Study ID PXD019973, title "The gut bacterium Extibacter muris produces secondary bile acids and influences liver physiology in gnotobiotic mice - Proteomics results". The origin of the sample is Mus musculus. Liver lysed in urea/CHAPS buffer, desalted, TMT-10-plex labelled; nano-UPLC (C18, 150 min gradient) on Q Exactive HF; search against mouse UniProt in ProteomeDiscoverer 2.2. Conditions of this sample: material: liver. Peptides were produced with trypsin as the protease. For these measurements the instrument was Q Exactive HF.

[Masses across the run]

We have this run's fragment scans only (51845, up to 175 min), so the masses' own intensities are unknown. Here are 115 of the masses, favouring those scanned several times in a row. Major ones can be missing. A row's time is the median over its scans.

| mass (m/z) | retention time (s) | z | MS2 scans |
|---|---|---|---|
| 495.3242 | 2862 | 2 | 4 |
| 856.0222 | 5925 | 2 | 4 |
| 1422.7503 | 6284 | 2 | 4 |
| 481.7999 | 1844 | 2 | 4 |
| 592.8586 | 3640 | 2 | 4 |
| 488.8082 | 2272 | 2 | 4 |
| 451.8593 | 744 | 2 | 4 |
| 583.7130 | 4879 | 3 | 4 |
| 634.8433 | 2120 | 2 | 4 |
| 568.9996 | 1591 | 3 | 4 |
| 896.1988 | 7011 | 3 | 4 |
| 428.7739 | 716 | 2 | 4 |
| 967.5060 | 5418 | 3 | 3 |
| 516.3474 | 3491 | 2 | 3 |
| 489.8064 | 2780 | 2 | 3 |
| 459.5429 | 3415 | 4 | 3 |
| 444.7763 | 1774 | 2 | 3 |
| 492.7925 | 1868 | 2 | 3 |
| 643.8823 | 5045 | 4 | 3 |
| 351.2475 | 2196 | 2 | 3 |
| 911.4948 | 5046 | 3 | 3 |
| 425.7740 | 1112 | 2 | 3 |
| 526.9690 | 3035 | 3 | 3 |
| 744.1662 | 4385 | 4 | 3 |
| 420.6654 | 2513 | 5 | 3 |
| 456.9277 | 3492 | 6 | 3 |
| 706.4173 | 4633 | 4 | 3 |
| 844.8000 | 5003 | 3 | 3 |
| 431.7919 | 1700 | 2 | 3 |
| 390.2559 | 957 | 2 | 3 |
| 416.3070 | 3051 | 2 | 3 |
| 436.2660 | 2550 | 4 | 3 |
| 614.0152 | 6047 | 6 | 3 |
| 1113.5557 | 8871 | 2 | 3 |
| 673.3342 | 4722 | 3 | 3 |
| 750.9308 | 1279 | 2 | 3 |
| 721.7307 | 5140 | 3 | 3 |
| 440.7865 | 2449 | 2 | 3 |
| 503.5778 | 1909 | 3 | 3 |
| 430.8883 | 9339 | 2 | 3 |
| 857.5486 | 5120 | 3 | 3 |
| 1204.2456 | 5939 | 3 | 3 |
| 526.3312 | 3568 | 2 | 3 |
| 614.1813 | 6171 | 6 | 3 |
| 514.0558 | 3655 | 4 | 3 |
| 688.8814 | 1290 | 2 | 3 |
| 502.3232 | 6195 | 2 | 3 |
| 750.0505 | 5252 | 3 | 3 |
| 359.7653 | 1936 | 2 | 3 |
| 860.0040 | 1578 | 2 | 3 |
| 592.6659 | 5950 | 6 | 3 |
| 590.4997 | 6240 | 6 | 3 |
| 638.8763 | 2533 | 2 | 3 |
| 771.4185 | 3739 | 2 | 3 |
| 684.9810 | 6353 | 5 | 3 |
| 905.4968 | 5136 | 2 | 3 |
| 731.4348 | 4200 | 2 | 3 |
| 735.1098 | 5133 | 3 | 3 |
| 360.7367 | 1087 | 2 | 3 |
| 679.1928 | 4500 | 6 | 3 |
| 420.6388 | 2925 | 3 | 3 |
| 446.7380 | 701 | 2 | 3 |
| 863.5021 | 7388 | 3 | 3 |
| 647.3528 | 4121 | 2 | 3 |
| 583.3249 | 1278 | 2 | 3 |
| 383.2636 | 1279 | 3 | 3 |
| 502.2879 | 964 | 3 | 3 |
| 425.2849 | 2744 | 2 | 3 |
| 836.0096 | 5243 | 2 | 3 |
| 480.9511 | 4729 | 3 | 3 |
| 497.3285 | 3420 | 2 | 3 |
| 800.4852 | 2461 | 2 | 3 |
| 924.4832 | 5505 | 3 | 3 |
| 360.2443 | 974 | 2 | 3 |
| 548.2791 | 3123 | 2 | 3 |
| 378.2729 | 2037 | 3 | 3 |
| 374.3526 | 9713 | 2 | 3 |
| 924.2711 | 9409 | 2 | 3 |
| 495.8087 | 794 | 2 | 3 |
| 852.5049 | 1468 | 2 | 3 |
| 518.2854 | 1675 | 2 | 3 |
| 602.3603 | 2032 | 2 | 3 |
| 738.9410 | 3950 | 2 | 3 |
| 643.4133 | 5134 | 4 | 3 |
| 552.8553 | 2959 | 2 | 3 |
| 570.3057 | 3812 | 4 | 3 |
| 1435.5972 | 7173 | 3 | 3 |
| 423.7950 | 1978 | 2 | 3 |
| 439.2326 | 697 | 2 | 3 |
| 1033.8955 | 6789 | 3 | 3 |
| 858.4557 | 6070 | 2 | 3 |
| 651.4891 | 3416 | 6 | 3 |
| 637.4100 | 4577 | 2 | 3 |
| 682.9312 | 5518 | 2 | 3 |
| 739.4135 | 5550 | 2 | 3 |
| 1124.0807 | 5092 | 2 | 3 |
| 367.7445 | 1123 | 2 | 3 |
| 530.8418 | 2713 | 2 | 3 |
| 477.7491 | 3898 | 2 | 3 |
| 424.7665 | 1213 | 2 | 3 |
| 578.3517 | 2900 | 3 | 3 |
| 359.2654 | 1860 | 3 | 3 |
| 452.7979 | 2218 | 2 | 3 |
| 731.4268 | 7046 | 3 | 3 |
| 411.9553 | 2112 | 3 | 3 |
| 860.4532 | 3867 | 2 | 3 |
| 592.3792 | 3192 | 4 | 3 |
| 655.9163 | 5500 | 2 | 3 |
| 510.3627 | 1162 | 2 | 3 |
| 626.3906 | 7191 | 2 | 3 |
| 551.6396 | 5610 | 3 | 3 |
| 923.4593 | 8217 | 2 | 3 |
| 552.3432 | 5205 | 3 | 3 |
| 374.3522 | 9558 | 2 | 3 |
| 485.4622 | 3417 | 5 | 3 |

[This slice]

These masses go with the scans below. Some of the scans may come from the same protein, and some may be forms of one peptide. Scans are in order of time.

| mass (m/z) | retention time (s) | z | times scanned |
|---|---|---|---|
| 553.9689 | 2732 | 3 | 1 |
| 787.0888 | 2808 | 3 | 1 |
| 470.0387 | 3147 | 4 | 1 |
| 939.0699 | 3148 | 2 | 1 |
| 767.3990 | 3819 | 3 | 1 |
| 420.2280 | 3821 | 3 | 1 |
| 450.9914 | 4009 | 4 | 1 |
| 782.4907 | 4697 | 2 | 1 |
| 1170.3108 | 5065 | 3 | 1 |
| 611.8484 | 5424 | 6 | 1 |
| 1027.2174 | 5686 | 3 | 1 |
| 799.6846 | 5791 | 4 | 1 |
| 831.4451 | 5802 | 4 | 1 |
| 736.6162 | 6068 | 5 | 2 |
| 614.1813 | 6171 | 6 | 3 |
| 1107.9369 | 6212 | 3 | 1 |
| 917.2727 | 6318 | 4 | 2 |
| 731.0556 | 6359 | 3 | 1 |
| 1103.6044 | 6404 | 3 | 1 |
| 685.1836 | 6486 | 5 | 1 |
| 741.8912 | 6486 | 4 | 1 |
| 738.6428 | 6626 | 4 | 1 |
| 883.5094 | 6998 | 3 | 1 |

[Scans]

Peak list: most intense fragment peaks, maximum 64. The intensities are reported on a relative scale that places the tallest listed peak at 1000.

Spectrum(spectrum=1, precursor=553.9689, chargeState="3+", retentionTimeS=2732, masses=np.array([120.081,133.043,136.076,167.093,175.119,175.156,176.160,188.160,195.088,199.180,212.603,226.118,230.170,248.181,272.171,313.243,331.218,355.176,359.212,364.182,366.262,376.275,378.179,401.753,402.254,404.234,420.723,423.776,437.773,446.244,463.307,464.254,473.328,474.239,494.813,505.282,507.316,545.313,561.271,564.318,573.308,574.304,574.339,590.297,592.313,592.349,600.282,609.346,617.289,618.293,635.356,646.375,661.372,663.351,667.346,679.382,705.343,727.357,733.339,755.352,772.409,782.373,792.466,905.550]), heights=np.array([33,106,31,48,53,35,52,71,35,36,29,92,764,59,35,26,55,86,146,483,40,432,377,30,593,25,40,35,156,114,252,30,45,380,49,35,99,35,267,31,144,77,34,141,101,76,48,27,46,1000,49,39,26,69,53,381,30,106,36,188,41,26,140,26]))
Peak assignments:
376.275,y1+
463.307,y2+
592.349,y3+
679.382,y4+
792.466,y5+
905.550,y6+
359.212,b1+
446.244,b2+
561.271,b3+
618.293,b4+
755.352,b5+
378.179,b5++
574.339,y3-H2O+
661.372,y4-H2O+
600.282,b4-H2O+
590.297,b9-H2O++
331.218,a1+
727.357,a5+
167.093,internal GH-CO
195.088,internal GH
230.170,intact tag
Rank 1: [+229.1629]-ESN[+0.9840]GHLISESK[+229.1629] 99%

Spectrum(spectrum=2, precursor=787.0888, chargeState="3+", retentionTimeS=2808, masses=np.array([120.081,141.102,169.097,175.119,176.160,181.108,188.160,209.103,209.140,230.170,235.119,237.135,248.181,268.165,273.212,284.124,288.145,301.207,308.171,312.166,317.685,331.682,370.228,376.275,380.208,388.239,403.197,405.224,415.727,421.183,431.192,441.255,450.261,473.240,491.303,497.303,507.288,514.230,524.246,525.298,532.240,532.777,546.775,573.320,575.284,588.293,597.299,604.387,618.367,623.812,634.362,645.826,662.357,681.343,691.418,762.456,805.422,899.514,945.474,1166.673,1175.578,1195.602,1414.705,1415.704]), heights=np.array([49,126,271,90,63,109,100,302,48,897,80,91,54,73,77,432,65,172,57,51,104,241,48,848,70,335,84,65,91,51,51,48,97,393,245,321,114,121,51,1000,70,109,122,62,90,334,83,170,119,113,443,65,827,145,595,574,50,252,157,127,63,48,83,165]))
Peak assignments:
376.275,y1+
491.303,y2+
604.387,y3+
691.418,y4+
762.456,y5+
899.514,y6+
450.261,y6++
1166.673,y9+
634.362,y10++
301.207,b1+
388.239,b2+
525.298,b3+
662.357,b4+
331.682,b4++
380.208,b5++
415.727,b6++
945.474,b7+
473.240,b7++
546.775,b8++
597.299,b9++
645.826,b10++
681.343,b11++
441.255,y6-H2O++
370.228,b2-H2O+
507.288,b3-H2O+
1175.578,b9-H2O+
588.293,b9-H2O++
273.212,a1+
497.303,a3+
141.102,internal PA-CO
169.097,internal PA
181.108,internal HA-CO
209.103,internal HA
209.140,internal VH-CO
235.119,internal HP
237.135,internal VH
268.165,internal PAV
284.124,internal PAD
308.171,internal AVH
405.224,internal PAVH
421.183,internal HPAD
431.192,internal PADF
532.240,internal PADFT
120.081,immonium F
230.170,intact tag
Rank 1: [+229.1629]-ASHHPADFTPAVHASLDK[+229.1629] 99%

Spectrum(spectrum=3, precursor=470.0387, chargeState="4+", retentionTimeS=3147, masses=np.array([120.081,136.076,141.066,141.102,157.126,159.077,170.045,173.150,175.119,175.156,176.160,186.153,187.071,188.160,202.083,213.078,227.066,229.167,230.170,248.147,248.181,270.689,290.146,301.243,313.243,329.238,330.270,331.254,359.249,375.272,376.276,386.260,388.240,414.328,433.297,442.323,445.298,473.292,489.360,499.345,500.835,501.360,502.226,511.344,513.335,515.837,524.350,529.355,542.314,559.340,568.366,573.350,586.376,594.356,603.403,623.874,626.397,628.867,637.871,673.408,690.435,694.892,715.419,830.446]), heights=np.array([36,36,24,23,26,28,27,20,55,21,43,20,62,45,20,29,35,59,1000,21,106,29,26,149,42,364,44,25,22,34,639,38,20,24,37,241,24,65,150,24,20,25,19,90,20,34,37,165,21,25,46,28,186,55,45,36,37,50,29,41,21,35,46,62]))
Peak assignments:
376.276,y1+
489.360,y2+
603.403,y3+
690.435,y4+
524.350,y5++
329.238,b1+
442.323,b2+
529.355,b3+
586.376,b4+
715.419,b5+
830.446,b6+
594.356,b7++
637.871,b8++
694.892,b9++
359.249,y1-NH3+
673.408,y4-NH3+
515.837,y5-NH3++
573.350,y6-NH3++
511.344,b3-H2O+
568.366,b4-H2O+
628.867,b8-H2O++
301.243,a1+
414.328,a2+
501.360,a3+
159.077,internal GE-CO
187.071,internal GE
202.083,internal SN
445.298,internal K[+229.1629]S
473.292,internal DK[+229.1629]
559.340,internal K[+229.1629]SN
230.170,intact tag
Rank 1: [+229.1629]-VLSGEDK[+229.1629]SNIK[+229.1629] 99%

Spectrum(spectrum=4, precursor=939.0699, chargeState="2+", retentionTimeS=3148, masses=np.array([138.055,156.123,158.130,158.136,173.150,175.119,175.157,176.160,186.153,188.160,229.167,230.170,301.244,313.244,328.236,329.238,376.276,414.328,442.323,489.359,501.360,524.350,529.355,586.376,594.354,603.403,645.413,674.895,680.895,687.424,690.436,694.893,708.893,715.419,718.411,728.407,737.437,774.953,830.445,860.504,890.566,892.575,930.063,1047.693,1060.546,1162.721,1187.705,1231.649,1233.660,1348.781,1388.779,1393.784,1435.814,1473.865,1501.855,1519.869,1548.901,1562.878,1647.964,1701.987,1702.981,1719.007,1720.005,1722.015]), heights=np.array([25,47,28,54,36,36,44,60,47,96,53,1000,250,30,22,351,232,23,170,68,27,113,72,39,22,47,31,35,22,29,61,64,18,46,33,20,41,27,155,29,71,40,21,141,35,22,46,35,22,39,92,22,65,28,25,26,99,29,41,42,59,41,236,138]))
The same neutral mass as scan 3, at another charge and at about the same time. The peaks in common include scan 3's b6+, b7++, b9++, y1+, y2+, y3+, y4+ and y5++.
Peak assignments:
376.276,y1+
489.359,y2+
603.403,y3+
690.436,y4+
1047.693,y5+
524.350,y5++
1162.721,y6+
1348.781,y8+
674.895,y8++
1435.814,y9+
718.411,y9++
1548.901,y10+
774.953,y10++
329.238,b1+
442.323,b2+
529.355,b3+
586.376,b4+
715.419,b5+
830.445,b6+
1187.705,b7+
594.354,b7++
1388.779,b9+
694.893,b9++
1501.855,b10+
301.244,a1+
414.328,a2+
501.360,a3+
687.424,a5+
1473.865,a10+
930.063,parent-H2O++
230.170,intact tag
Rank 1: [+229.1629]-VLSGEDK[+229.1629]SNIK[+229.1629] 99%

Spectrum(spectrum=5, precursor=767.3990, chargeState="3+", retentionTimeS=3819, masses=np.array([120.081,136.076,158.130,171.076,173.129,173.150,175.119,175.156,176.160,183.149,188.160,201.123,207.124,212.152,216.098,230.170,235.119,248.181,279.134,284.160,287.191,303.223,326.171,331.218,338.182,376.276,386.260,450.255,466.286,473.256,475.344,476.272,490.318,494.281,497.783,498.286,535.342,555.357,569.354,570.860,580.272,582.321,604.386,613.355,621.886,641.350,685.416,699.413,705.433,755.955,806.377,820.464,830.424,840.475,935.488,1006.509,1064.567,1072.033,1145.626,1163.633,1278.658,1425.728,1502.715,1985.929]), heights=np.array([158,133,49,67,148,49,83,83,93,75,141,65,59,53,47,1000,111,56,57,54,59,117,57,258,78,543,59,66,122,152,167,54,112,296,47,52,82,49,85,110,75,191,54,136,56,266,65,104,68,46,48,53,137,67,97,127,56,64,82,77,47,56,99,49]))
Peak assignments: -
Rank 1: no confident match

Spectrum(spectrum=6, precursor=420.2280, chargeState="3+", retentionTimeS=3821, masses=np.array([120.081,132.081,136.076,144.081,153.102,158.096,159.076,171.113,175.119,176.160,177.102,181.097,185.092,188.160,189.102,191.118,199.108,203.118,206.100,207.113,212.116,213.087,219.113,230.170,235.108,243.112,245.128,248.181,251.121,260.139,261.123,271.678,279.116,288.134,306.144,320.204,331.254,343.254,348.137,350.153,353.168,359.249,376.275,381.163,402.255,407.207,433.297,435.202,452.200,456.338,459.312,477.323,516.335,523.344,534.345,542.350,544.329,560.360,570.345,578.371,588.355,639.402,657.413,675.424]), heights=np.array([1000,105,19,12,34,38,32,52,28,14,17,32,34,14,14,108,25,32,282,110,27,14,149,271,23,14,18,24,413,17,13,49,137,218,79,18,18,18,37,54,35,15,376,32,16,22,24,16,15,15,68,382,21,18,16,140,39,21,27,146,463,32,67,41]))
Peak assignments:
376.275,y1+
477.323,y2+
578.371,y3+
675.424,y4+
279.116,b2+
350.153,b3+
359.249,y1-NH3+
459.312,y2-H2O+
560.360,y3-H2O+
657.413,y4-H2O+
251.121,a2+
159.076,internal AS
171.113,internal PT-CO
181.097,internal PT-H2O
191.118,internal FA-CO
199.108,internal PT
207.113,internal SF-CO
219.113,internal FA
235.108,internal SF
245.128,internal FP
288.134,internal FAS-H2O
306.144,internal FAS
120.081,immonium F
230.170,intact tag
Rank 1: MFASFPTTK[+229.1629] 99%

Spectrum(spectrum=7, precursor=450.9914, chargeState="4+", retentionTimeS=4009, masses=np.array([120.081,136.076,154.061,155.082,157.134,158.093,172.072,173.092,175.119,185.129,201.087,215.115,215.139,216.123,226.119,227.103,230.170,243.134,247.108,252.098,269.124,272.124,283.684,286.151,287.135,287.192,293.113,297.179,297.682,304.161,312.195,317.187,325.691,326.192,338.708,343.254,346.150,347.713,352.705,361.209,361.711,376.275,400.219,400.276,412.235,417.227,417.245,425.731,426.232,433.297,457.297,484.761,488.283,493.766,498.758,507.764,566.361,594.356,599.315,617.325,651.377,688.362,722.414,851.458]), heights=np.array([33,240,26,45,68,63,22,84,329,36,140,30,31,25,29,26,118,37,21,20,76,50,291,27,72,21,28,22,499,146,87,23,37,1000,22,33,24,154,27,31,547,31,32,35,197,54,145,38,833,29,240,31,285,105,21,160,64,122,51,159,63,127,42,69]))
Peak assignments:
175.119,y1+
304.161,y2+
417.245,y3+
488.283,y4+
617.325,y5+
688.362,y6+
343.254,b1+
400.276,b2+
457.297,b3+
594.356,b4+
297.682,b4++
651.377,b5+
326.192,b5++
722.414,b6+
361.711,b6++
851.458,b7+
426.232,b7++
507.764,b8++
158.093,y1-NH3+
286.151,y2-H2O+
287.135,y2-NH3+
400.219,y3-NH3+
599.315,y5-H2O+
317.187,b5-H2O++
352.705,b6-H2O++
417.227,b7-H2O++
498.758,b8-H2O++
566.361,a4+
157.134,internal AL-CO
173.092,internal AE-CO
185.129,internal AL
201.087,internal AE
215.139,internal LE-CO
243.134,internal LE
272.124,internal AEA
293.113,internal EY
136.076,immonium Y
230.170,intact tag
Rank 1: [+229.1629]-IGGHGAEYVAEALER 99%

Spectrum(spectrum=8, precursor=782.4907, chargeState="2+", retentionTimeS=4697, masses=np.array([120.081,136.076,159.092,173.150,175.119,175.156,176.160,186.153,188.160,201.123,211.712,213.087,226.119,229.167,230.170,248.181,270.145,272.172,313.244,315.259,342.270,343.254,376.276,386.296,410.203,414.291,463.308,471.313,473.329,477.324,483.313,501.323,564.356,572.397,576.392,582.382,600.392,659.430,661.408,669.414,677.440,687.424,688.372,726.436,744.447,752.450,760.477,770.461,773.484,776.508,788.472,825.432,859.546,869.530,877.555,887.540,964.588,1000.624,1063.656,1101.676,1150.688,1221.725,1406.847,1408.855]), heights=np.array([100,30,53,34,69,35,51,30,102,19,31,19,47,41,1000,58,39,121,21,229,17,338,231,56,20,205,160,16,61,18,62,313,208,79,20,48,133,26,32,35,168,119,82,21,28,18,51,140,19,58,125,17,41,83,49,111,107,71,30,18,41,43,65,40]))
Peak assignments:
376.276,y1+
463.308,y2+
564.356,y3+
677.440,y4+
776.508,y5+
877.555,y6+
964.588,y7+
1063.656,y8+
1150.688,y9+
1221.725,y10+
343.254,b1+
414.291,b2+
501.323,b3+
600.392,b4+
687.424,b5+
788.472,b6+
887.540,b7+
1000.624,b8+
1101.676,b9+
659.430,y4-H2O+
859.546,y6-H2O+
483.313,b3-H2O+
582.382,b4-H2O+
669.414,b5-H2O+
770.461,b6-H2O+
869.530,b7-H2O+
315.259,a1+
386.296,a2+
473.329,a3+
572.397,a4+
760.477,a6+
773.484,parent-H2O++
201.123,internal TV
230.170,intact tag
Rank 1: [+229.1629]-LASVSTVLTSK[+229.1629] 50% / [+229.1629]-IASVSTVLTSK[+229.1629] 50%
These differ only by I and L, which have the same mass.

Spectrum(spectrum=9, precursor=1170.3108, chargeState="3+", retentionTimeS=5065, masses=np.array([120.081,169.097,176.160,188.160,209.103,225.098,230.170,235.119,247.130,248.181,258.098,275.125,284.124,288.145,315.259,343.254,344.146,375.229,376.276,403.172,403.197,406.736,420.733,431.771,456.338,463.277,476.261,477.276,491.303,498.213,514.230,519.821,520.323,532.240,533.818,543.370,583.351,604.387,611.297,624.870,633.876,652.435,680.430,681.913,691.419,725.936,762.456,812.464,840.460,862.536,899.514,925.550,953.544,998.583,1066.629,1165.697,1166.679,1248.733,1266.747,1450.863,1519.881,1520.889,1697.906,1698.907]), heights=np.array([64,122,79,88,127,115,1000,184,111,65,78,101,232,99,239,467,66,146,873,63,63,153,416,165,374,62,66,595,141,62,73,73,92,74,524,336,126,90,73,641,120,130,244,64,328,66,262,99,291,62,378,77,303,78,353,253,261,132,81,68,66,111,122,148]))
Compared with scan 2, this peptide measures about 1149.67 Da heavier. Recurring here: scan 2's y1+, y2+, y3+, y4+, y5+, y6+ and y9+. Shifted by that mass: that scan's b1+ to 1450.863 (b11+ here).
Peak assignments:
376.276,y1+
491.303,y2+
604.387,y3+
691.419,y4+
762.456,y5+
899.514,y6+
998.583,y7+
1166.679,y9+
1697.906,y14+
343.254,b1+
456.338,b2+
543.370,b3+
680.430,b4+
840.460,b5+
420.733,b5++
953.544,b6+
477.276,b6++
1066.629,b7+
533.818,b7++
1165.697,b8+
583.351,b8++
1266.747,b9+
633.876,b9++
1450.863,b11+
725.936,b11++
1248.733,b9-H2O+
624.870,b9-H2O++
1519.881,b12-H2O+
315.259,a1+
652.435,a4+
812.464,a5+
925.550,a6+
169.097,internal PA
209.103,internal HA
225.098,internal SH
235.119,internal HP
247.130,internal HH-CO
275.125,internal HH
284.124,internal PAD
476.261,internal PAVHA
498.213,internal LSHC[+57.0215]
532.240,internal PADFT
120.081,immonium F
230.170,intact tag
1520.889,b12-H2O+ 13C
1698.907,y14+ 13C
Rank 1: [+229.1629]-LLSHC[+57.0215]LLVTLASHHPADFTPAVHASLDK[+229.1629] 99%

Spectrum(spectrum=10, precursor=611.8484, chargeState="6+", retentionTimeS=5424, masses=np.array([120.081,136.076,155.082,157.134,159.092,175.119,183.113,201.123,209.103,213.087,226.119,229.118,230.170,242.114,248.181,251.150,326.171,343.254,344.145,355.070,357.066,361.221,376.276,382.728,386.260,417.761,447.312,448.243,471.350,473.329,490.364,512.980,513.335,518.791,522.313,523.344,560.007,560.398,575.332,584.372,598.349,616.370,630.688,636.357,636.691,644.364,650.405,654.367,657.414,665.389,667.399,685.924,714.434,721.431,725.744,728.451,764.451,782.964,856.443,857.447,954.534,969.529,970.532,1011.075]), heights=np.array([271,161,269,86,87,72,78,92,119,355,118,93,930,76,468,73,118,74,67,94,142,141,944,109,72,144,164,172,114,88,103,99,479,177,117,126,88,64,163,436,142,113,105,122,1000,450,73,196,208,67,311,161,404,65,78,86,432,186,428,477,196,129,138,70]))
Peak assignments:
376.276,y1+
513.335,y2+
584.372,y3+
721.431,y4+
361.221,y4++
417.761,y5++
518.791,y7++
575.332,y8++
654.367,y10++
650.405,b9++
685.924,b10++
714.434,b11++
782.964,b12++
522.313,b12+++
560.007,b13+++
598.349,b14+++
954.534,b15++
636.691,b15+++
1011.075,b16++
725.744,b18+++
226.119,internal PGA
326.171,internal DLP
344.145,internal LDD
230.170,intact tag
Rank 1: [+229.1629]-K[+229.1629]IADALASAAGHLDDLPGALSALSDLHAHK[+229.1629] 90% / [+229.1629]-IK[+229.1629]ADALASAAGHLDDLPGALSALSDLHAHK[+229.1629] 5%
The order of two neighbouring residues is in doubt.
Apparently also in the isolation window: [+229.1629]-MSPVPDLVPGSFK[+229.1629], 3+, precursor 611.35. Ions: b2+ 448.243, y2+ 523.344, b4+ 644.364, y4+ 667.399, y5+ 764.451, b6+ 856.443, b7+ 969.529

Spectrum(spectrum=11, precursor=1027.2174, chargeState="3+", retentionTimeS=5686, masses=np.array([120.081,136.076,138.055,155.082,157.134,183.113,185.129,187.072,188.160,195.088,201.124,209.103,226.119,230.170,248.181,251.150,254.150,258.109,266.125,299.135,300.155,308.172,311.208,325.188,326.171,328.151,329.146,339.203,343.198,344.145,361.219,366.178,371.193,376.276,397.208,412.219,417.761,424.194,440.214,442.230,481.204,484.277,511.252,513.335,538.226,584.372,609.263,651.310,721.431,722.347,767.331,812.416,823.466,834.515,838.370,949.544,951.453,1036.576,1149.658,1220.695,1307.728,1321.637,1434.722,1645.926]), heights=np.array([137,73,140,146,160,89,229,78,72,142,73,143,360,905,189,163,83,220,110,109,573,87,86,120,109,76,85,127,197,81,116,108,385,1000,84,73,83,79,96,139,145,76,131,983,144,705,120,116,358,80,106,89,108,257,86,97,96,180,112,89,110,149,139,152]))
Against scan 10, the neutral mass is about 586.42 Da lighter. The peaks in common include scan 10's y1+, y2+, y3+, y4+, y4++ and y5++.
Peak assignments:
376.276,y1+
513.335,y2+
584.372,y3+
721.431,y4+
361.219,y4++
834.515,y5+
417.761,y5++
949.544,y6+
1036.576,y7+
1149.658,y8+
1220.695,y9+
1307.728,y10+
1645.926,y14+
823.466,y14++
185.129,b2+
300.155,b3+
371.193,b4+
484.277,b5+
1321.637,b14+
1434.722,b15+
157.134,a2+
343.198,a4+
155.082,internal PG
183.113,internal LS-H2O
187.072,internal AD
195.088,internal GH
201.124,internal LS
209.103,internal HA
226.119,internal PGA
251.150,internal HL
258.109,internal ADA
266.125,internal AGH
308.172,internal GHL
326.171,internal DLP
339.203,internal LPGA
344.145,internal LDD
366.178,internal HLD
481.204,internal HLDD
230.170,intact tag
Rank 1: IADALASAAGHLDDLPGALSALSDLHAHK[+229.1629] 99%

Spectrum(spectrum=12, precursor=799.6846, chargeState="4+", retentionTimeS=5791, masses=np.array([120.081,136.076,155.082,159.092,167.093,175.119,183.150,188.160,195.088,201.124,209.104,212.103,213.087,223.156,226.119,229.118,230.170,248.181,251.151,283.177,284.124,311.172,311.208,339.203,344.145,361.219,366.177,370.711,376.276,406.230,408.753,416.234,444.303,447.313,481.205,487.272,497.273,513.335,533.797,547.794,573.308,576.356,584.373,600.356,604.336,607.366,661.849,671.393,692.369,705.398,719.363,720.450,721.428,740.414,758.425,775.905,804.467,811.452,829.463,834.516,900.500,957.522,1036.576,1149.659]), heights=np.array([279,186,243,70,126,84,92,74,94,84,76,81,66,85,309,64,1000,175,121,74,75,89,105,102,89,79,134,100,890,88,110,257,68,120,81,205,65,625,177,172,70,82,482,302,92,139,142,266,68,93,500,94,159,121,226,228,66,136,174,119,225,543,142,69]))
Against scan 11, the neutral mass is about 116.08 Da heavier. The peaks in common include that scan's y1+, y2+, y3+, y4+, y4++, y5+, y7+ and y8+. Moved by the same mass: that scan's b3+ to 416.234 (b2+ here), b4+ to 487.272 (b3+ here), b5+ to 600.356 (b4+ here).
Peak assignments:
376.276,y1+
513.335,y2+
584.373,y3+
721.428,y4+
361.219,y4++
834.516,y5+
1036.576,y7+
1149.659,y8+
416.234,b2+
487.272,b3+
600.356,b4+
671.393,b5+
758.425,b6+
829.463,b7+
900.500,b8+
957.522,b9+
547.794,b10++
604.336,b11++
661.849,b12++
719.363,b13++
775.905,b14++
740.414,b6-H2O+
811.452,b7-H2O+
155.082,internal PG
167.093,internal GH-CO
195.088,internal GH
201.124,internal LS
209.104,internal HA
223.156,internal HL-CO
226.119,internal PGA
229.118,internal LD
251.151,internal HL
339.203,internal LPGA
344.145,internal LDD
366.177,internal HLD
481.205,internal HLDD
497.273,internal PGALSA
230.170,intact tag
Rank 1: [+229.1629]-ADALASAAGHLDDLPGALSALSDLHAHK[+229.1629] 99%

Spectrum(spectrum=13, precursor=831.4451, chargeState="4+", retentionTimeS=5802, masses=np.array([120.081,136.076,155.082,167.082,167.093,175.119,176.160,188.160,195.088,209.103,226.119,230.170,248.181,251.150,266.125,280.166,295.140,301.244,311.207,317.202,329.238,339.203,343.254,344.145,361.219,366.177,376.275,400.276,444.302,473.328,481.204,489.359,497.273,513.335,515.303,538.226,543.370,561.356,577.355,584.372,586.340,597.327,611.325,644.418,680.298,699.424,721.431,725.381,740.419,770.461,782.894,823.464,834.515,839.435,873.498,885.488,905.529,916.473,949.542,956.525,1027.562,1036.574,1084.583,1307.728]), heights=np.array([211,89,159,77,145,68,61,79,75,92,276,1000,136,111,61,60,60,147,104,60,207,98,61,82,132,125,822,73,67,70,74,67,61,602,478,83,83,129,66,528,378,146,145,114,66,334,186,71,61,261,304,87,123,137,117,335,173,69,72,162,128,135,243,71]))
Compared with scan 12, this peptide measures about 127.04 Da heavier. The peaks in common include that scan's y1+, y2+, y3+, y4+, y4++, y5+ and y7+. Shifted by that mass, divided by the ion's charge: scan 12's b6+ to 885.488 (b7+ here), b7+ to 956.525 (b8+ here), b8+ to 1027.562 (b9+ here), b9+ to 1084.583 (b10+ here), b10++ to 611.325 (b11++ here).
Peak assignments:
376.275,y1+
513.335,y2+
584.372,y3+
721.431,y4+
361.219,y4++
834.515,y5+
949.542,y6+
1036.574,y7+
1307.728,y10+
823.464,y14++
329.238,b1+
400.276,b2+
515.303,b3+
586.340,b4+
699.424,b5+
770.461,b6+
885.488,b7+
956.525,b8+
1027.562,b9+
1084.583,b10+
611.325,b11++
725.381,b13++
782.894,b14++
839.435,b15++
916.473,b17++
301.244,a1+
155.082,internal PG
167.093,internal GH-CO
195.088,internal GH
209.103,internal HA
226.119,internal PGA
251.150,internal HL
266.125,internal AGH
339.203,internal LPGA
344.145,internal LDD
366.177,internal HLD
481.204,internal HLDD
497.273,internal PGALSA
230.170,intact tag
Rank 1: [+229.1629]-VADALAS[+27.9949]AAGHLDDLPGALSALSDLHAHK[+229.1629] 90%

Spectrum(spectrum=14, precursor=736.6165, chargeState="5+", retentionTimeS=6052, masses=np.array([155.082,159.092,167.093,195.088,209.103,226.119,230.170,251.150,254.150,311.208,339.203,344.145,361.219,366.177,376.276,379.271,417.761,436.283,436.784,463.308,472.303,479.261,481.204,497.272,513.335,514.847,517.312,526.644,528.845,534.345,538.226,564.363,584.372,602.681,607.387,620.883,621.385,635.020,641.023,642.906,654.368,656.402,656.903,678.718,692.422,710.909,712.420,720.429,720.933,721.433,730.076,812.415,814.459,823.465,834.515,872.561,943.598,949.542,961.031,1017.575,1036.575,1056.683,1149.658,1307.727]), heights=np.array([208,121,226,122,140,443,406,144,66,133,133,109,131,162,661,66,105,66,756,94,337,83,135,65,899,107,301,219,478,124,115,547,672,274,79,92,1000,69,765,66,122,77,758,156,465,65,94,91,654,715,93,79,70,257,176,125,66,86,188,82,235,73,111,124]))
Peak assignments:
376.276,y1+
513.335,y2+
584.372,y3+
721.433,y4+
361.219,y4++
834.515,y5+
417.761,y5++
949.542,y6+
1036.575,y7+
1149.658,y8+
1307.727,y10+
654.368,y10++
710.909,y11++
823.465,y14++
379.271,b3++
872.561,b4+
436.784,b4++
943.598,b5+
472.303,b5++
1056.683,b6+
528.845,b6++
564.363,b7++
621.385,b8++
656.903,b9++
692.422,b10++
720.933,b11++
526.644,b12+++
602.681,b14+++
961.031,b15++
641.023,b15+++
1017.575,b16++
678.718,b16+++
730.076,b18+++
814.459,y14-H2O++
712.420,b11-NH3++
155.082,internal PG
167.093,internal GH-CO
195.088,internal GH
209.103,internal HA
226.119,internal PGA
251.150,internal HL
339.203,internal LPGA
344.145,internal LDD
366.177,internal HLD
481.204,internal HLDD
497.272,internal PGALSA
230.170,intact tag
Rank 1: [+229.1629]-K[+229.1629]VADALANAAGHLDDLPGALSALSDLHAHK[+229.1629] 99%

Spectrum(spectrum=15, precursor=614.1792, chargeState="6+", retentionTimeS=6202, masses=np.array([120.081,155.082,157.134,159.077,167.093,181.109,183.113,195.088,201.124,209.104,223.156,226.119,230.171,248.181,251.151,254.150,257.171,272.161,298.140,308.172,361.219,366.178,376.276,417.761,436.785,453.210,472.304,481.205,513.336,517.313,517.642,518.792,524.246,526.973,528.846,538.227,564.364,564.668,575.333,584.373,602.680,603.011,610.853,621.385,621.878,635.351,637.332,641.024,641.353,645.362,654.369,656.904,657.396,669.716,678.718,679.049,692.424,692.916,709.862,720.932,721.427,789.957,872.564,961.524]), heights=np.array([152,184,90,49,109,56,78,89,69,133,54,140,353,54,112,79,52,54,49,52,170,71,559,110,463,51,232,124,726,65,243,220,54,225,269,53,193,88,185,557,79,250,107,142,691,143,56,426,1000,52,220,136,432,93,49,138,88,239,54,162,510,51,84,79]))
Against scan 13, the neutral mass is about 357.28 Da heavier. The peaks in common include scan 13's y1+, y2+, y3+, y4+ and y4++. Shifted by that mass, divided by the ion's charge: that scan's b3+ to 872.564 (b4+ here), b11++ to 789.957 (b12++ here), b14++ to 961.524 (b15++ here).
Peak assignments:
376.276,y1+
513.336,y2+
257.171,y2++
584.373,y3+
721.427,y4+
361.219,y4++
417.761,y5++
518.792,y7++
575.333,y8++
610.853,y9++
654.369,y10++
872.564,b4+
436.785,b4++
472.304,b5++
528.846,b6++
564.364,b7++
621.878,b8++
657.396,b9++
692.916,b10++
789.957,b12++
526.973,b12+++
564.668,b13+++
603.011,b14+++
961.524,b15++
641.353,b15+++
679.049,b16+++
645.362,y10-H2O++
155.082,internal PG
159.077,internal SA
167.093,internal GH-CO
181.109,internal HA-CO
183.113,internal LS-H2O
195.088,internal GH
201.124,internal LS
209.104,internal HA
223.156,internal HL-CO
226.119,internal PGA
251.151,internal HL
254.150,internal ALS-H2O
272.161,internal ALS
308.172,internal GHL
366.178,internal HLD
453.210,internal SDLH
481.205,internal HLDD
230.171,intact tag
Rank 1: [+229.1629]-K[+229.1629]VADALAS[+27.9949]AAGHLDDLPGALSALSDLHAHK[+229.1629] 90%

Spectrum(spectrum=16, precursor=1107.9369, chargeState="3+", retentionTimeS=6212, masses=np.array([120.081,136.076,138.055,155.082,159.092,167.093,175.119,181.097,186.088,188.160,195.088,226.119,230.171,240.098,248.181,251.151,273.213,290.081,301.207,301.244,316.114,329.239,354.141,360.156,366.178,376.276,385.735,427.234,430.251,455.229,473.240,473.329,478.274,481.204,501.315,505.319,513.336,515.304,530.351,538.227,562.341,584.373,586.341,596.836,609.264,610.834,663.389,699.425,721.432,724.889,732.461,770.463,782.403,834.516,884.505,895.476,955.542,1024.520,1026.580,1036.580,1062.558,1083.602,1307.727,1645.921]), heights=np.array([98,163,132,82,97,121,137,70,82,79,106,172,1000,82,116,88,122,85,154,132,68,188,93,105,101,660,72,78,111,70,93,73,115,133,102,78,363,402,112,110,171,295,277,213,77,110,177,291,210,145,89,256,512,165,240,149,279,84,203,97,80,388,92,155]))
Against scan 14, the neutral mass is about 357.26 Da lighter. Recurring here: scan 14's y1+, y2+, y3+, y4+, y5+, y7+ and y10+. Shifted by that mass, divided by the ion's charge: that scan's b4+ to 515.304 (b3+ here), b5+ to 586.341 (b4+ here), b6+ to 699.425 (b5+ here), b15++ to 782.403 (b14++ here).
Peak assignments:
376.276,y1+
513.336,y2+
584.373,y3+
721.432,y4+
834.516,y5+
1036.580,y7+
1307.727,y10+
1645.921,y14+
329.239,b1+
515.304,b3+
586.341,b4+
699.425,b5+
770.463,b6+
884.505,b7+
955.542,b8+
1026.580,b9+
1083.602,b10+
610.834,b11++
724.889,b13++
782.403,b14++
301.244,a1+
155.082,internal PG
167.093,internal GH-CO
186.088,internal AN
195.088,internal GH
226.119,internal PGA
251.151,internal HL
366.178,internal HLD
481.204,internal HLDD
230.171,intact tag
Rank 1: [+229.1629]-VADALANAAGHLDDLPGALSALSDLHAHK[+229.1629] 99%

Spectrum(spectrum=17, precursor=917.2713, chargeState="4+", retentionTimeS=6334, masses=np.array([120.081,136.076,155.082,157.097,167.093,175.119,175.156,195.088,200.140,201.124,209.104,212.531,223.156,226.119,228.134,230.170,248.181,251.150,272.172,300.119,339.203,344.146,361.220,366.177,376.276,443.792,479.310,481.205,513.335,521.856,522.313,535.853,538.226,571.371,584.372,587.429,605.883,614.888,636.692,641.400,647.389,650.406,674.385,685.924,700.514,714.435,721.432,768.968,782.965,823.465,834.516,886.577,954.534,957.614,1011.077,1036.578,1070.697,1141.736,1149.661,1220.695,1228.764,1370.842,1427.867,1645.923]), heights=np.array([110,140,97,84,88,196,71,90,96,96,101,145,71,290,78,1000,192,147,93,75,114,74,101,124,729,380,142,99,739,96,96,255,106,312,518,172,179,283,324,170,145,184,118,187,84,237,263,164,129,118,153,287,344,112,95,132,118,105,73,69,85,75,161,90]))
The same neutral mass as scan 10, in a different charge state, but 15 min later. The peaks in common include scan 10's b15++, b15+++, b16++, y1+, y2+, y3+, y4+ and y4++.
Peak assignments:
376.276,y1+
513.335,y2+
584.372,y3+
721.432,y4+
361.220,y4++
834.516,y5+
1036.578,y7+
1149.661,y8+
1220.695,y9+
1645.923,y14+
823.465,y14++
587.429,b1+
700.514,b2+
886.577,b4+
443.792,b4++
957.614,b5+
479.310,b5++
1070.697,b6+
535.853,b6++
1141.736,b7+
571.371,b7++
1228.764,b8+
614.888,b8++
650.406,b9++
1370.842,b10+
685.924,b10++
1427.867,b11+
714.435,b11++
782.965,b12++
522.313,b12+++
954.534,b15++
636.692,b15+++
1011.077,b16++
674.385,b16+++
605.883,b8-H2O++
641.400,b9-H2O++
155.082,internal PG
167.093,internal GH-CO
195.088,internal GH
201.124,internal LS
209.104,internal HA
223.156,internal HL-CO
226.119,internal PGA
251.150,internal HL
339.203,internal LPGA
344.146,internal LDD
366.177,internal HLD
481.205,internal HLDD
230.170,intact tag
Rank 1: [+229.1629]-K[+229.1629]IADALASAAGHLDDLPGALSALSDLHAHK[+229.1629] 99%

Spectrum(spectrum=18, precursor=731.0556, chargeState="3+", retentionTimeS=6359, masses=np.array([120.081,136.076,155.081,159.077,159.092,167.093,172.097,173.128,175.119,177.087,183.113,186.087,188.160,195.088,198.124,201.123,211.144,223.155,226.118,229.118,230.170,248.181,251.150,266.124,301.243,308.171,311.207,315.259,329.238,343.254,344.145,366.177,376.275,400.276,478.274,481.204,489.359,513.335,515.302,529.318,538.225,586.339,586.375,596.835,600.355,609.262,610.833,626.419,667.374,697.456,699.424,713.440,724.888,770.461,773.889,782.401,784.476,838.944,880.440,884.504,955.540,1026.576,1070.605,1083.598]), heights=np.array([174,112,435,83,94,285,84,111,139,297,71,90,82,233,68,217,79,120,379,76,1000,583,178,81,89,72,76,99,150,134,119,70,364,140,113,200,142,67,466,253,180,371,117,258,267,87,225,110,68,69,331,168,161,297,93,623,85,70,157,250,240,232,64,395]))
Relative to scan 16, the neutral mass is about 1130.64 Da lighter. The peaks in common include that scan's b6+, b7+, b8+, b9+, b10+, b11++, b13++ and b14++. Moved by the same mass: that scan's y10+ to 177.087 (y2+ here).
Peak assignments:
177.087,y2+
329.238,b1+
400.276,b2+
515.302,b3+
586.339,b4+
699.424,b5+
770.461,b6+
884.504,b7+
955.540,b8+
1026.576,b9+
1083.598,b10+
610.833,b11++
667.374,b12++
724.888,b13++
782.401,b14++
838.944,b15++
159.077,y2-H2O+
773.889,b14-NH3++
301.243,a1+
226.118,internal PGA
266.124,internal AGH
308.171,internal GHL
344.145,internal LDD
366.177,internal HLD
481.204,internal HLDD
230.170,intact tag
Rank 1: [+229.1629]-VADALANAAGHLDDLPGALSA 99%

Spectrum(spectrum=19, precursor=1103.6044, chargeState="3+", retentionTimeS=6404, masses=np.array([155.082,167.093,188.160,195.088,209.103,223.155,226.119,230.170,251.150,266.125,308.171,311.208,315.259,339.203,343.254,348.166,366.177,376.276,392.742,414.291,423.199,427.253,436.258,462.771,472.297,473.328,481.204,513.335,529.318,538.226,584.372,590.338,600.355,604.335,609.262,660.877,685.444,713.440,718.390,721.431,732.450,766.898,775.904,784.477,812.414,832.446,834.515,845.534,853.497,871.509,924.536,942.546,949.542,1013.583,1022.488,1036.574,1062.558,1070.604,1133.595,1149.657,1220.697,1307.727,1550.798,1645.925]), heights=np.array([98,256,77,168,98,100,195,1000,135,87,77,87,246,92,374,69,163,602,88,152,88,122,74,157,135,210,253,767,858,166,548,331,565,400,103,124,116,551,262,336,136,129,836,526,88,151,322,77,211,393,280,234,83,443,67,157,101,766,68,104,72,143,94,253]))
Compared with scan 11, the neutral mass is about 229.16 Da heavier. The peaks in common include that scan's y4+, y5+, y6+, y7+, y8+, y9+, y10+ and y14+. Moved by the same mass: that scan's b2+ to 414.291, b3+ to 529.318, b4+ to 600.355, b5+ to 713.440, b14+ to 1550.798.
Peak assignments:
376.276,y1+
513.335,y2+
584.372,y3+
721.431,y4+
834.515,y5+
949.542,y6+
1036.574,y7+
1149.657,y8+
1220.697,y9+
1307.727,y10+
1645.925,y14+
343.254,b1+
414.291,b2+
529.318,b3+
600.355,b4+
713.440,b5+
784.477,b6+
871.509,b7+
942.546,b8+
1013.583,b9+
1070.604,b10+
604.335,b11++
660.877,b12++
718.390,b13++
1550.798,b14+
775.904,b14++
832.446,b15++
853.497,b7-H2O+
924.536,b8-H2O+
766.898,b14-H2O++
315.259,a1+
685.444,a5+
155.082,internal PG
167.093,internal GH-CO
195.088,internal GH
209.103,internal HA
223.155,internal HL-CO
226.119,internal PGA
251.150,internal HL
266.125,internal AGH
308.171,internal GHL
339.203,internal LPGA
366.177,internal HLD
423.199,internal GHLD
481.204,internal HLDD
230.170,intact tag
Rank 1: [+229.1629]-IADALASAAGHLDDLPGALSALSDLHAHK[+229.1629] 99%

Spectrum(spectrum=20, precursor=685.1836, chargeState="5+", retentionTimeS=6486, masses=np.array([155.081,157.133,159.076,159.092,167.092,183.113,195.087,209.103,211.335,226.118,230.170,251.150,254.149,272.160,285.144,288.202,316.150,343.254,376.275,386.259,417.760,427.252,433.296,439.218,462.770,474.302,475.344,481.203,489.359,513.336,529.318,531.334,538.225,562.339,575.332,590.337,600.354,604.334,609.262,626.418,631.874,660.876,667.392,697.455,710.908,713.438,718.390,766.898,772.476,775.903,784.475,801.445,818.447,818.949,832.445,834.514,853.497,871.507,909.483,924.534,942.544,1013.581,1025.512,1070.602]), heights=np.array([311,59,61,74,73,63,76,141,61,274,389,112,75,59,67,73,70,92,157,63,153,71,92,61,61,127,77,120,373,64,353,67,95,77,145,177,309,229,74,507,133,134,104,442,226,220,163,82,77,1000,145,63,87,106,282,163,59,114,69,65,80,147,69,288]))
Relative to scan 19, this peptide measures about 113.09 Da heavier. Recurring here: scan 19's b8+, b9+, b10+, b11++, b12++, b13++, b14++ and b15++. Moved by the same mass: that scan's y1+ to 489.359 (y2+ here), y2+ to 626.418 (y3+ here), y3+ to 697.455 (y4+ here), y4+ to 834.514 (y5+ here).
Peak assignments:
489.359,y2+
626.418,y3+
697.455,y4+
834.514,y5+
417.760,y5++
474.302,y6++
575.332,y8++
631.874,y9++
667.392,y10++
710.908,y11++
343.254,b1+
529.318,b3+
600.354,b4+
713.438,b5+
784.475,b6+
871.507,b7+
942.544,b8+
1013.581,b9+
1070.602,b10+
604.334,b11++
660.876,b12++
718.390,b13++
775.903,b14++
832.445,b15++
909.483,b17++
853.497,b7-H2O+
924.534,b8-H2O+
766.898,b14-H2O++
155.081,internal PG
159.076,internal AS
167.092,internal GH-CO
195.087,internal GH
209.103,internal HA
226.118,internal PGA
251.150,internal HL
254.149,internal LAS-H2O
272.160,internal LAS
316.150,internal LSD
481.203,internal HLDD
230.170,intact tag
Rank 1: [+229.1629]-IADALASAAGHLDDLPGALSALSDLHAHK[+229.1629]L 99%

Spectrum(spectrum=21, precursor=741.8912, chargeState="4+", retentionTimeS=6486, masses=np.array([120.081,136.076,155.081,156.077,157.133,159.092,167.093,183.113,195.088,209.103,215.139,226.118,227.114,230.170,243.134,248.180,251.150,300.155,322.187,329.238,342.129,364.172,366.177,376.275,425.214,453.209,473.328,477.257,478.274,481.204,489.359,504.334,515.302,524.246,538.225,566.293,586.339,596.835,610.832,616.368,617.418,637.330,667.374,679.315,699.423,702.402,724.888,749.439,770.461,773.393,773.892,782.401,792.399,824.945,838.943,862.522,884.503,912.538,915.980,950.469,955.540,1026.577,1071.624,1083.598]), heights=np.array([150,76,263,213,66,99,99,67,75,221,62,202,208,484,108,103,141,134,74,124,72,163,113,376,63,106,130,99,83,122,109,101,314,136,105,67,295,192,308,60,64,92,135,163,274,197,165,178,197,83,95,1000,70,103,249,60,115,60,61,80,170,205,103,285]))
Against scan 16, the neutral mass is about 357.25 Da lighter. The peaks in common include that scan's b6+, b7+, b8+, b9+, b10+, b11++, b13++ and b14++. Shifted by that mass: that scan's y2+ to 156.077 (y1+ here), y3+ to 227.114 (y2+ here), y4+ to 364.172 (y3+ here), y5+ to 477.257 (y4+ here), y7+ to 679.315 (y6+ here).
Peak assignments:
156.077,y1+
227.114,y2+
364.172,y3+
477.257,y4+
679.315,y6+
792.399,y7+
950.469,y9+
329.238,b1+
515.302,b3+
586.339,b4+
699.423,b5+
770.461,b6+
884.503,b7+
955.540,b8+
1026.577,b9+
1083.598,b10+
610.832,b11++
667.374,b12++
724.888,b13++
782.401,b14++
838.943,b15++
915.980,b17++
209.103,y2-H2O+
773.393,b14-H2O++
773.892,b14-NH3++
155.081,internal PG
167.093,internal GH-CO
195.088,internal GH
226.118,internal PGA
251.150,internal HL
300.155,internal DAL
322.187,internal LHA
366.177,internal HLD
453.209,internal SDLH
481.204,internal HLDD
230.170,intact tag
Rank 1: [+229.1629]-VADALANAAGHLDDLPGALSALSDLHAH 99%

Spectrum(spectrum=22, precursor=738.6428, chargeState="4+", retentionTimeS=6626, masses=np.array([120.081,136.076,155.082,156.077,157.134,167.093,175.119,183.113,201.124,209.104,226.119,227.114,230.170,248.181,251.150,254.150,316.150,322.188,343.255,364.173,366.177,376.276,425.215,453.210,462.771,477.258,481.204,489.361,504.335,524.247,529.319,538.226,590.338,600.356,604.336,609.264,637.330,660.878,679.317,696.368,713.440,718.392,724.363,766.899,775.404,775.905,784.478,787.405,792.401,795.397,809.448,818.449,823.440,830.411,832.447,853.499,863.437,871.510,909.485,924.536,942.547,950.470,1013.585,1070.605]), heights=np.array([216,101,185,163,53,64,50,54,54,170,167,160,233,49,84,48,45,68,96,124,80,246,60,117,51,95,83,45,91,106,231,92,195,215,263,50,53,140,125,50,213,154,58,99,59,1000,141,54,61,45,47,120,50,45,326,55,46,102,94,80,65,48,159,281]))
Against scan 19, the neutral mass is about 357.25 Da lighter. The peaks in common include that scan's b8+, b9+, b10+, b11++, b12++, b13++, b14++ and b15++. Moved by the same mass: scan 19's y4+ to 364.173 (y3+ here), y5+ to 477.258 (y4+ here), y7+ to 679.317 (y6+ here), y8+ to 792.401 (y7+ here), y9+ to 863.437 (y8+ here).
Peak assignments:
156.077,y1+
227.114,y2+
364.173,y3+
477.258,y4+
679.317,y6+
792.401,y7+
863.437,y8+
950.470,y9+
343.255,b1+
529.319,b3+
600.356,b4+
713.440,b5+
784.478,b6+
871.510,b7+
942.547,b8+
1013.585,b9+
1070.605,b10+
604.336,b11++
660.878,b12++
718.392,b13++
775.905,b14++
832.447,b15++
909.485,b17++
209.104,y2-H2O+
853.499,b7-H2O+
924.536,b8-H2O+
766.899,b14-H2O++
823.440,b15-H2O++
155.082,internal PG
183.113,internal LS-H2O
201.124,internal LS
226.119,internal PGA
251.150,internal HL
316.150,internal LSD
322.188,internal LHA
366.177,internal HLD
453.210,internal SDLH
481.204,internal HLDD
230.170,intact tag
Rank 1: [+229.1629]-IADALASAAGHLDDLPGALSALSDLHAH 99%

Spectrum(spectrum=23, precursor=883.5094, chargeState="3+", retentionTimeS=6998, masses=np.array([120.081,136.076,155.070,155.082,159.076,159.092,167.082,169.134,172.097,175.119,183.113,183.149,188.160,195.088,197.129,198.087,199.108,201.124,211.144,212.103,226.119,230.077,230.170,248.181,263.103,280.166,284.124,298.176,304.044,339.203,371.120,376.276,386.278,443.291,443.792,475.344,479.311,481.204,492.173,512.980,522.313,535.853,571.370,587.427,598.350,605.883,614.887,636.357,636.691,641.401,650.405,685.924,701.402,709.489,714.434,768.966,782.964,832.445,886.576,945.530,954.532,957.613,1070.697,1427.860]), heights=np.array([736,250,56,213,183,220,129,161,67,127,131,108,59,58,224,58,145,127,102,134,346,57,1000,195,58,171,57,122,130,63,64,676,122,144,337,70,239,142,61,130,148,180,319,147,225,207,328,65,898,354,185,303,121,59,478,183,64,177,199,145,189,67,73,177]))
Relative to scan 10, this peptide measures about 1017.54 Da lighter. Recurring here: that scan's b9++, b10++, b11++, b12++ and b15++.
Peak assignments:
587.427,b1+
386.278,b3++
886.576,b4+
443.792,b4++
957.613,b5+
479.311,b5++
1070.697,b6+
535.853,b6++
571.370,b7++
614.887,b8++
650.405,b9++
685.924,b10++
1427.860,b11+
714.434,b11++
782.964,b12++
954.532,b15++
605.883,b8-H2O++
641.401,b9-H2O++
945.530,b15-H2O++
226.119,internal PGA
339.203,internal LPGA
481.204,internal HLDD
230.170,intact tag
Rank 1: [+229.1629]-K[+229.1629]IADALASAAGHLDDLPGALSAL 99%

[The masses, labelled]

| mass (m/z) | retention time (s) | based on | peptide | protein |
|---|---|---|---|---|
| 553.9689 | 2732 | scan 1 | [+229.1629]-ESN[+0.9840]GHLISESK[+229.1629] | Stbd1 |
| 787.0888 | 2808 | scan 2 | [+229.1629]-ASHHPADFTPAVHASLDK[+229.1629] | Hba (or a close relative) |
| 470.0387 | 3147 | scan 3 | [+229.1629]-VLSGEDK[+229.1629]SNIK[+229.1629] | Hba (or a close relative) |
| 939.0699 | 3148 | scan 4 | [+229.1629]-VLSGEDK[+229.1629]SNIK[+229.1629] | Hba (or a close relative) |
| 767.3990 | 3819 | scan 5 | unassigned | - |
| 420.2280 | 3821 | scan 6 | MFASFPTTK[+229.1629] | Hba (or a close relative) |
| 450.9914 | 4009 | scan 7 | [+229.1629]-IGGHGAEYVAEALER | a variant or close relative of Hba |
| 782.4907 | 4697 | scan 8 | [+229.1629]-LASVSTVLTSK[+229.1629] (I or L uncertain) | Hba (or a close relative) |
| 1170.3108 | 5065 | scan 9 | [+229.1629]-LLSHC[+57.0215]LLVTLASHHPADFTPAVHASLDK[+229.1629] | Hba (or a close relative) |
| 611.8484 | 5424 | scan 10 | [+229.1629]-K[+229.1629]IADALASAAGHLDDLPGALSALSDLHAHK[+229.1629] | a variant or close relative of Hba |
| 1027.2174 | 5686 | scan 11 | IADALASAAGHLDDLPGALSALSDLHAHK[+229.1629] | a variant or close relative of Hba |
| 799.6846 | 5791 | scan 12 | [+229.1629]-ADALASAAGHLDDLPGALSALSDLHAHK[+229.1629] | Hba (or a close relative) |
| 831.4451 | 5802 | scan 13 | [+229.1629]-VADALAS[+27.9949]AAGHLDDLPGALSALSDLHAHK[+229.1629] | Hba (or a close relative) |
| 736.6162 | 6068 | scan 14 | [+229.1629]-K[+229.1629]VADALANAAGHLDDLPGALSALSDLHAHK[+229.1629] | a variant or close relative of Hba |
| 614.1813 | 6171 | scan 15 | [+229.1629]-K[+229.1629]VADALAS[+27.9949]AAGHLDDLPGALSALSDLHAHK[+229.1629] | Hba (or a close relative) |
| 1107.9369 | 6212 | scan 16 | [+229.1629]-VADALANAAGHLDDLPGALSALSDLHAHK[+229.1629] | a variant or close relative of Hba |
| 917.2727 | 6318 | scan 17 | [+229.1629]-K[+229.1629]IADALASAAGHLDDLPGALSALSDLHAHK[+229.1629] | a variant or close relative of Hba |
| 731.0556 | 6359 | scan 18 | [+229.1629]-VADALANAAGHLDDLPGALSA | a variant or close relative of Hba |
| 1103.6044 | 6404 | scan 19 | [+229.1629]-IADALASAAGHLDDLPGALSALSDLHAHK[+229.1629] | a variant or close relative of Hba |
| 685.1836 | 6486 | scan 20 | [+229.1629]-IADALASAAGHLDDLPGALSALSDLHAHK[+229.1629]L | a variant or close relative of Hba |
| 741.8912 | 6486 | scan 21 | [+229.1629]-VADALANAAGHLDDLPGALSALSDLHAH | a variant or close relative of Hba |
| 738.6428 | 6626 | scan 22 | [+229.1629]-IADALASAAGHLDDLPGALSALSDLHAH | a variant or close relative of Hba |
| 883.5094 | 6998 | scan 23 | [+229.1629]-K[+229.1629]IADALASAAGHLDDLPGALSAL | a variant or close relative of Hba |

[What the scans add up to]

- Scans 2, 3, 4, 6, 7, 8, 9, 10, 11, 12, 13, 14, 15, 16, 17, 18, 19, 20, 21, 22 and 23: 18 peptides of Hemoglobin subunit alpha (Hba, P01942) or of its close relatives.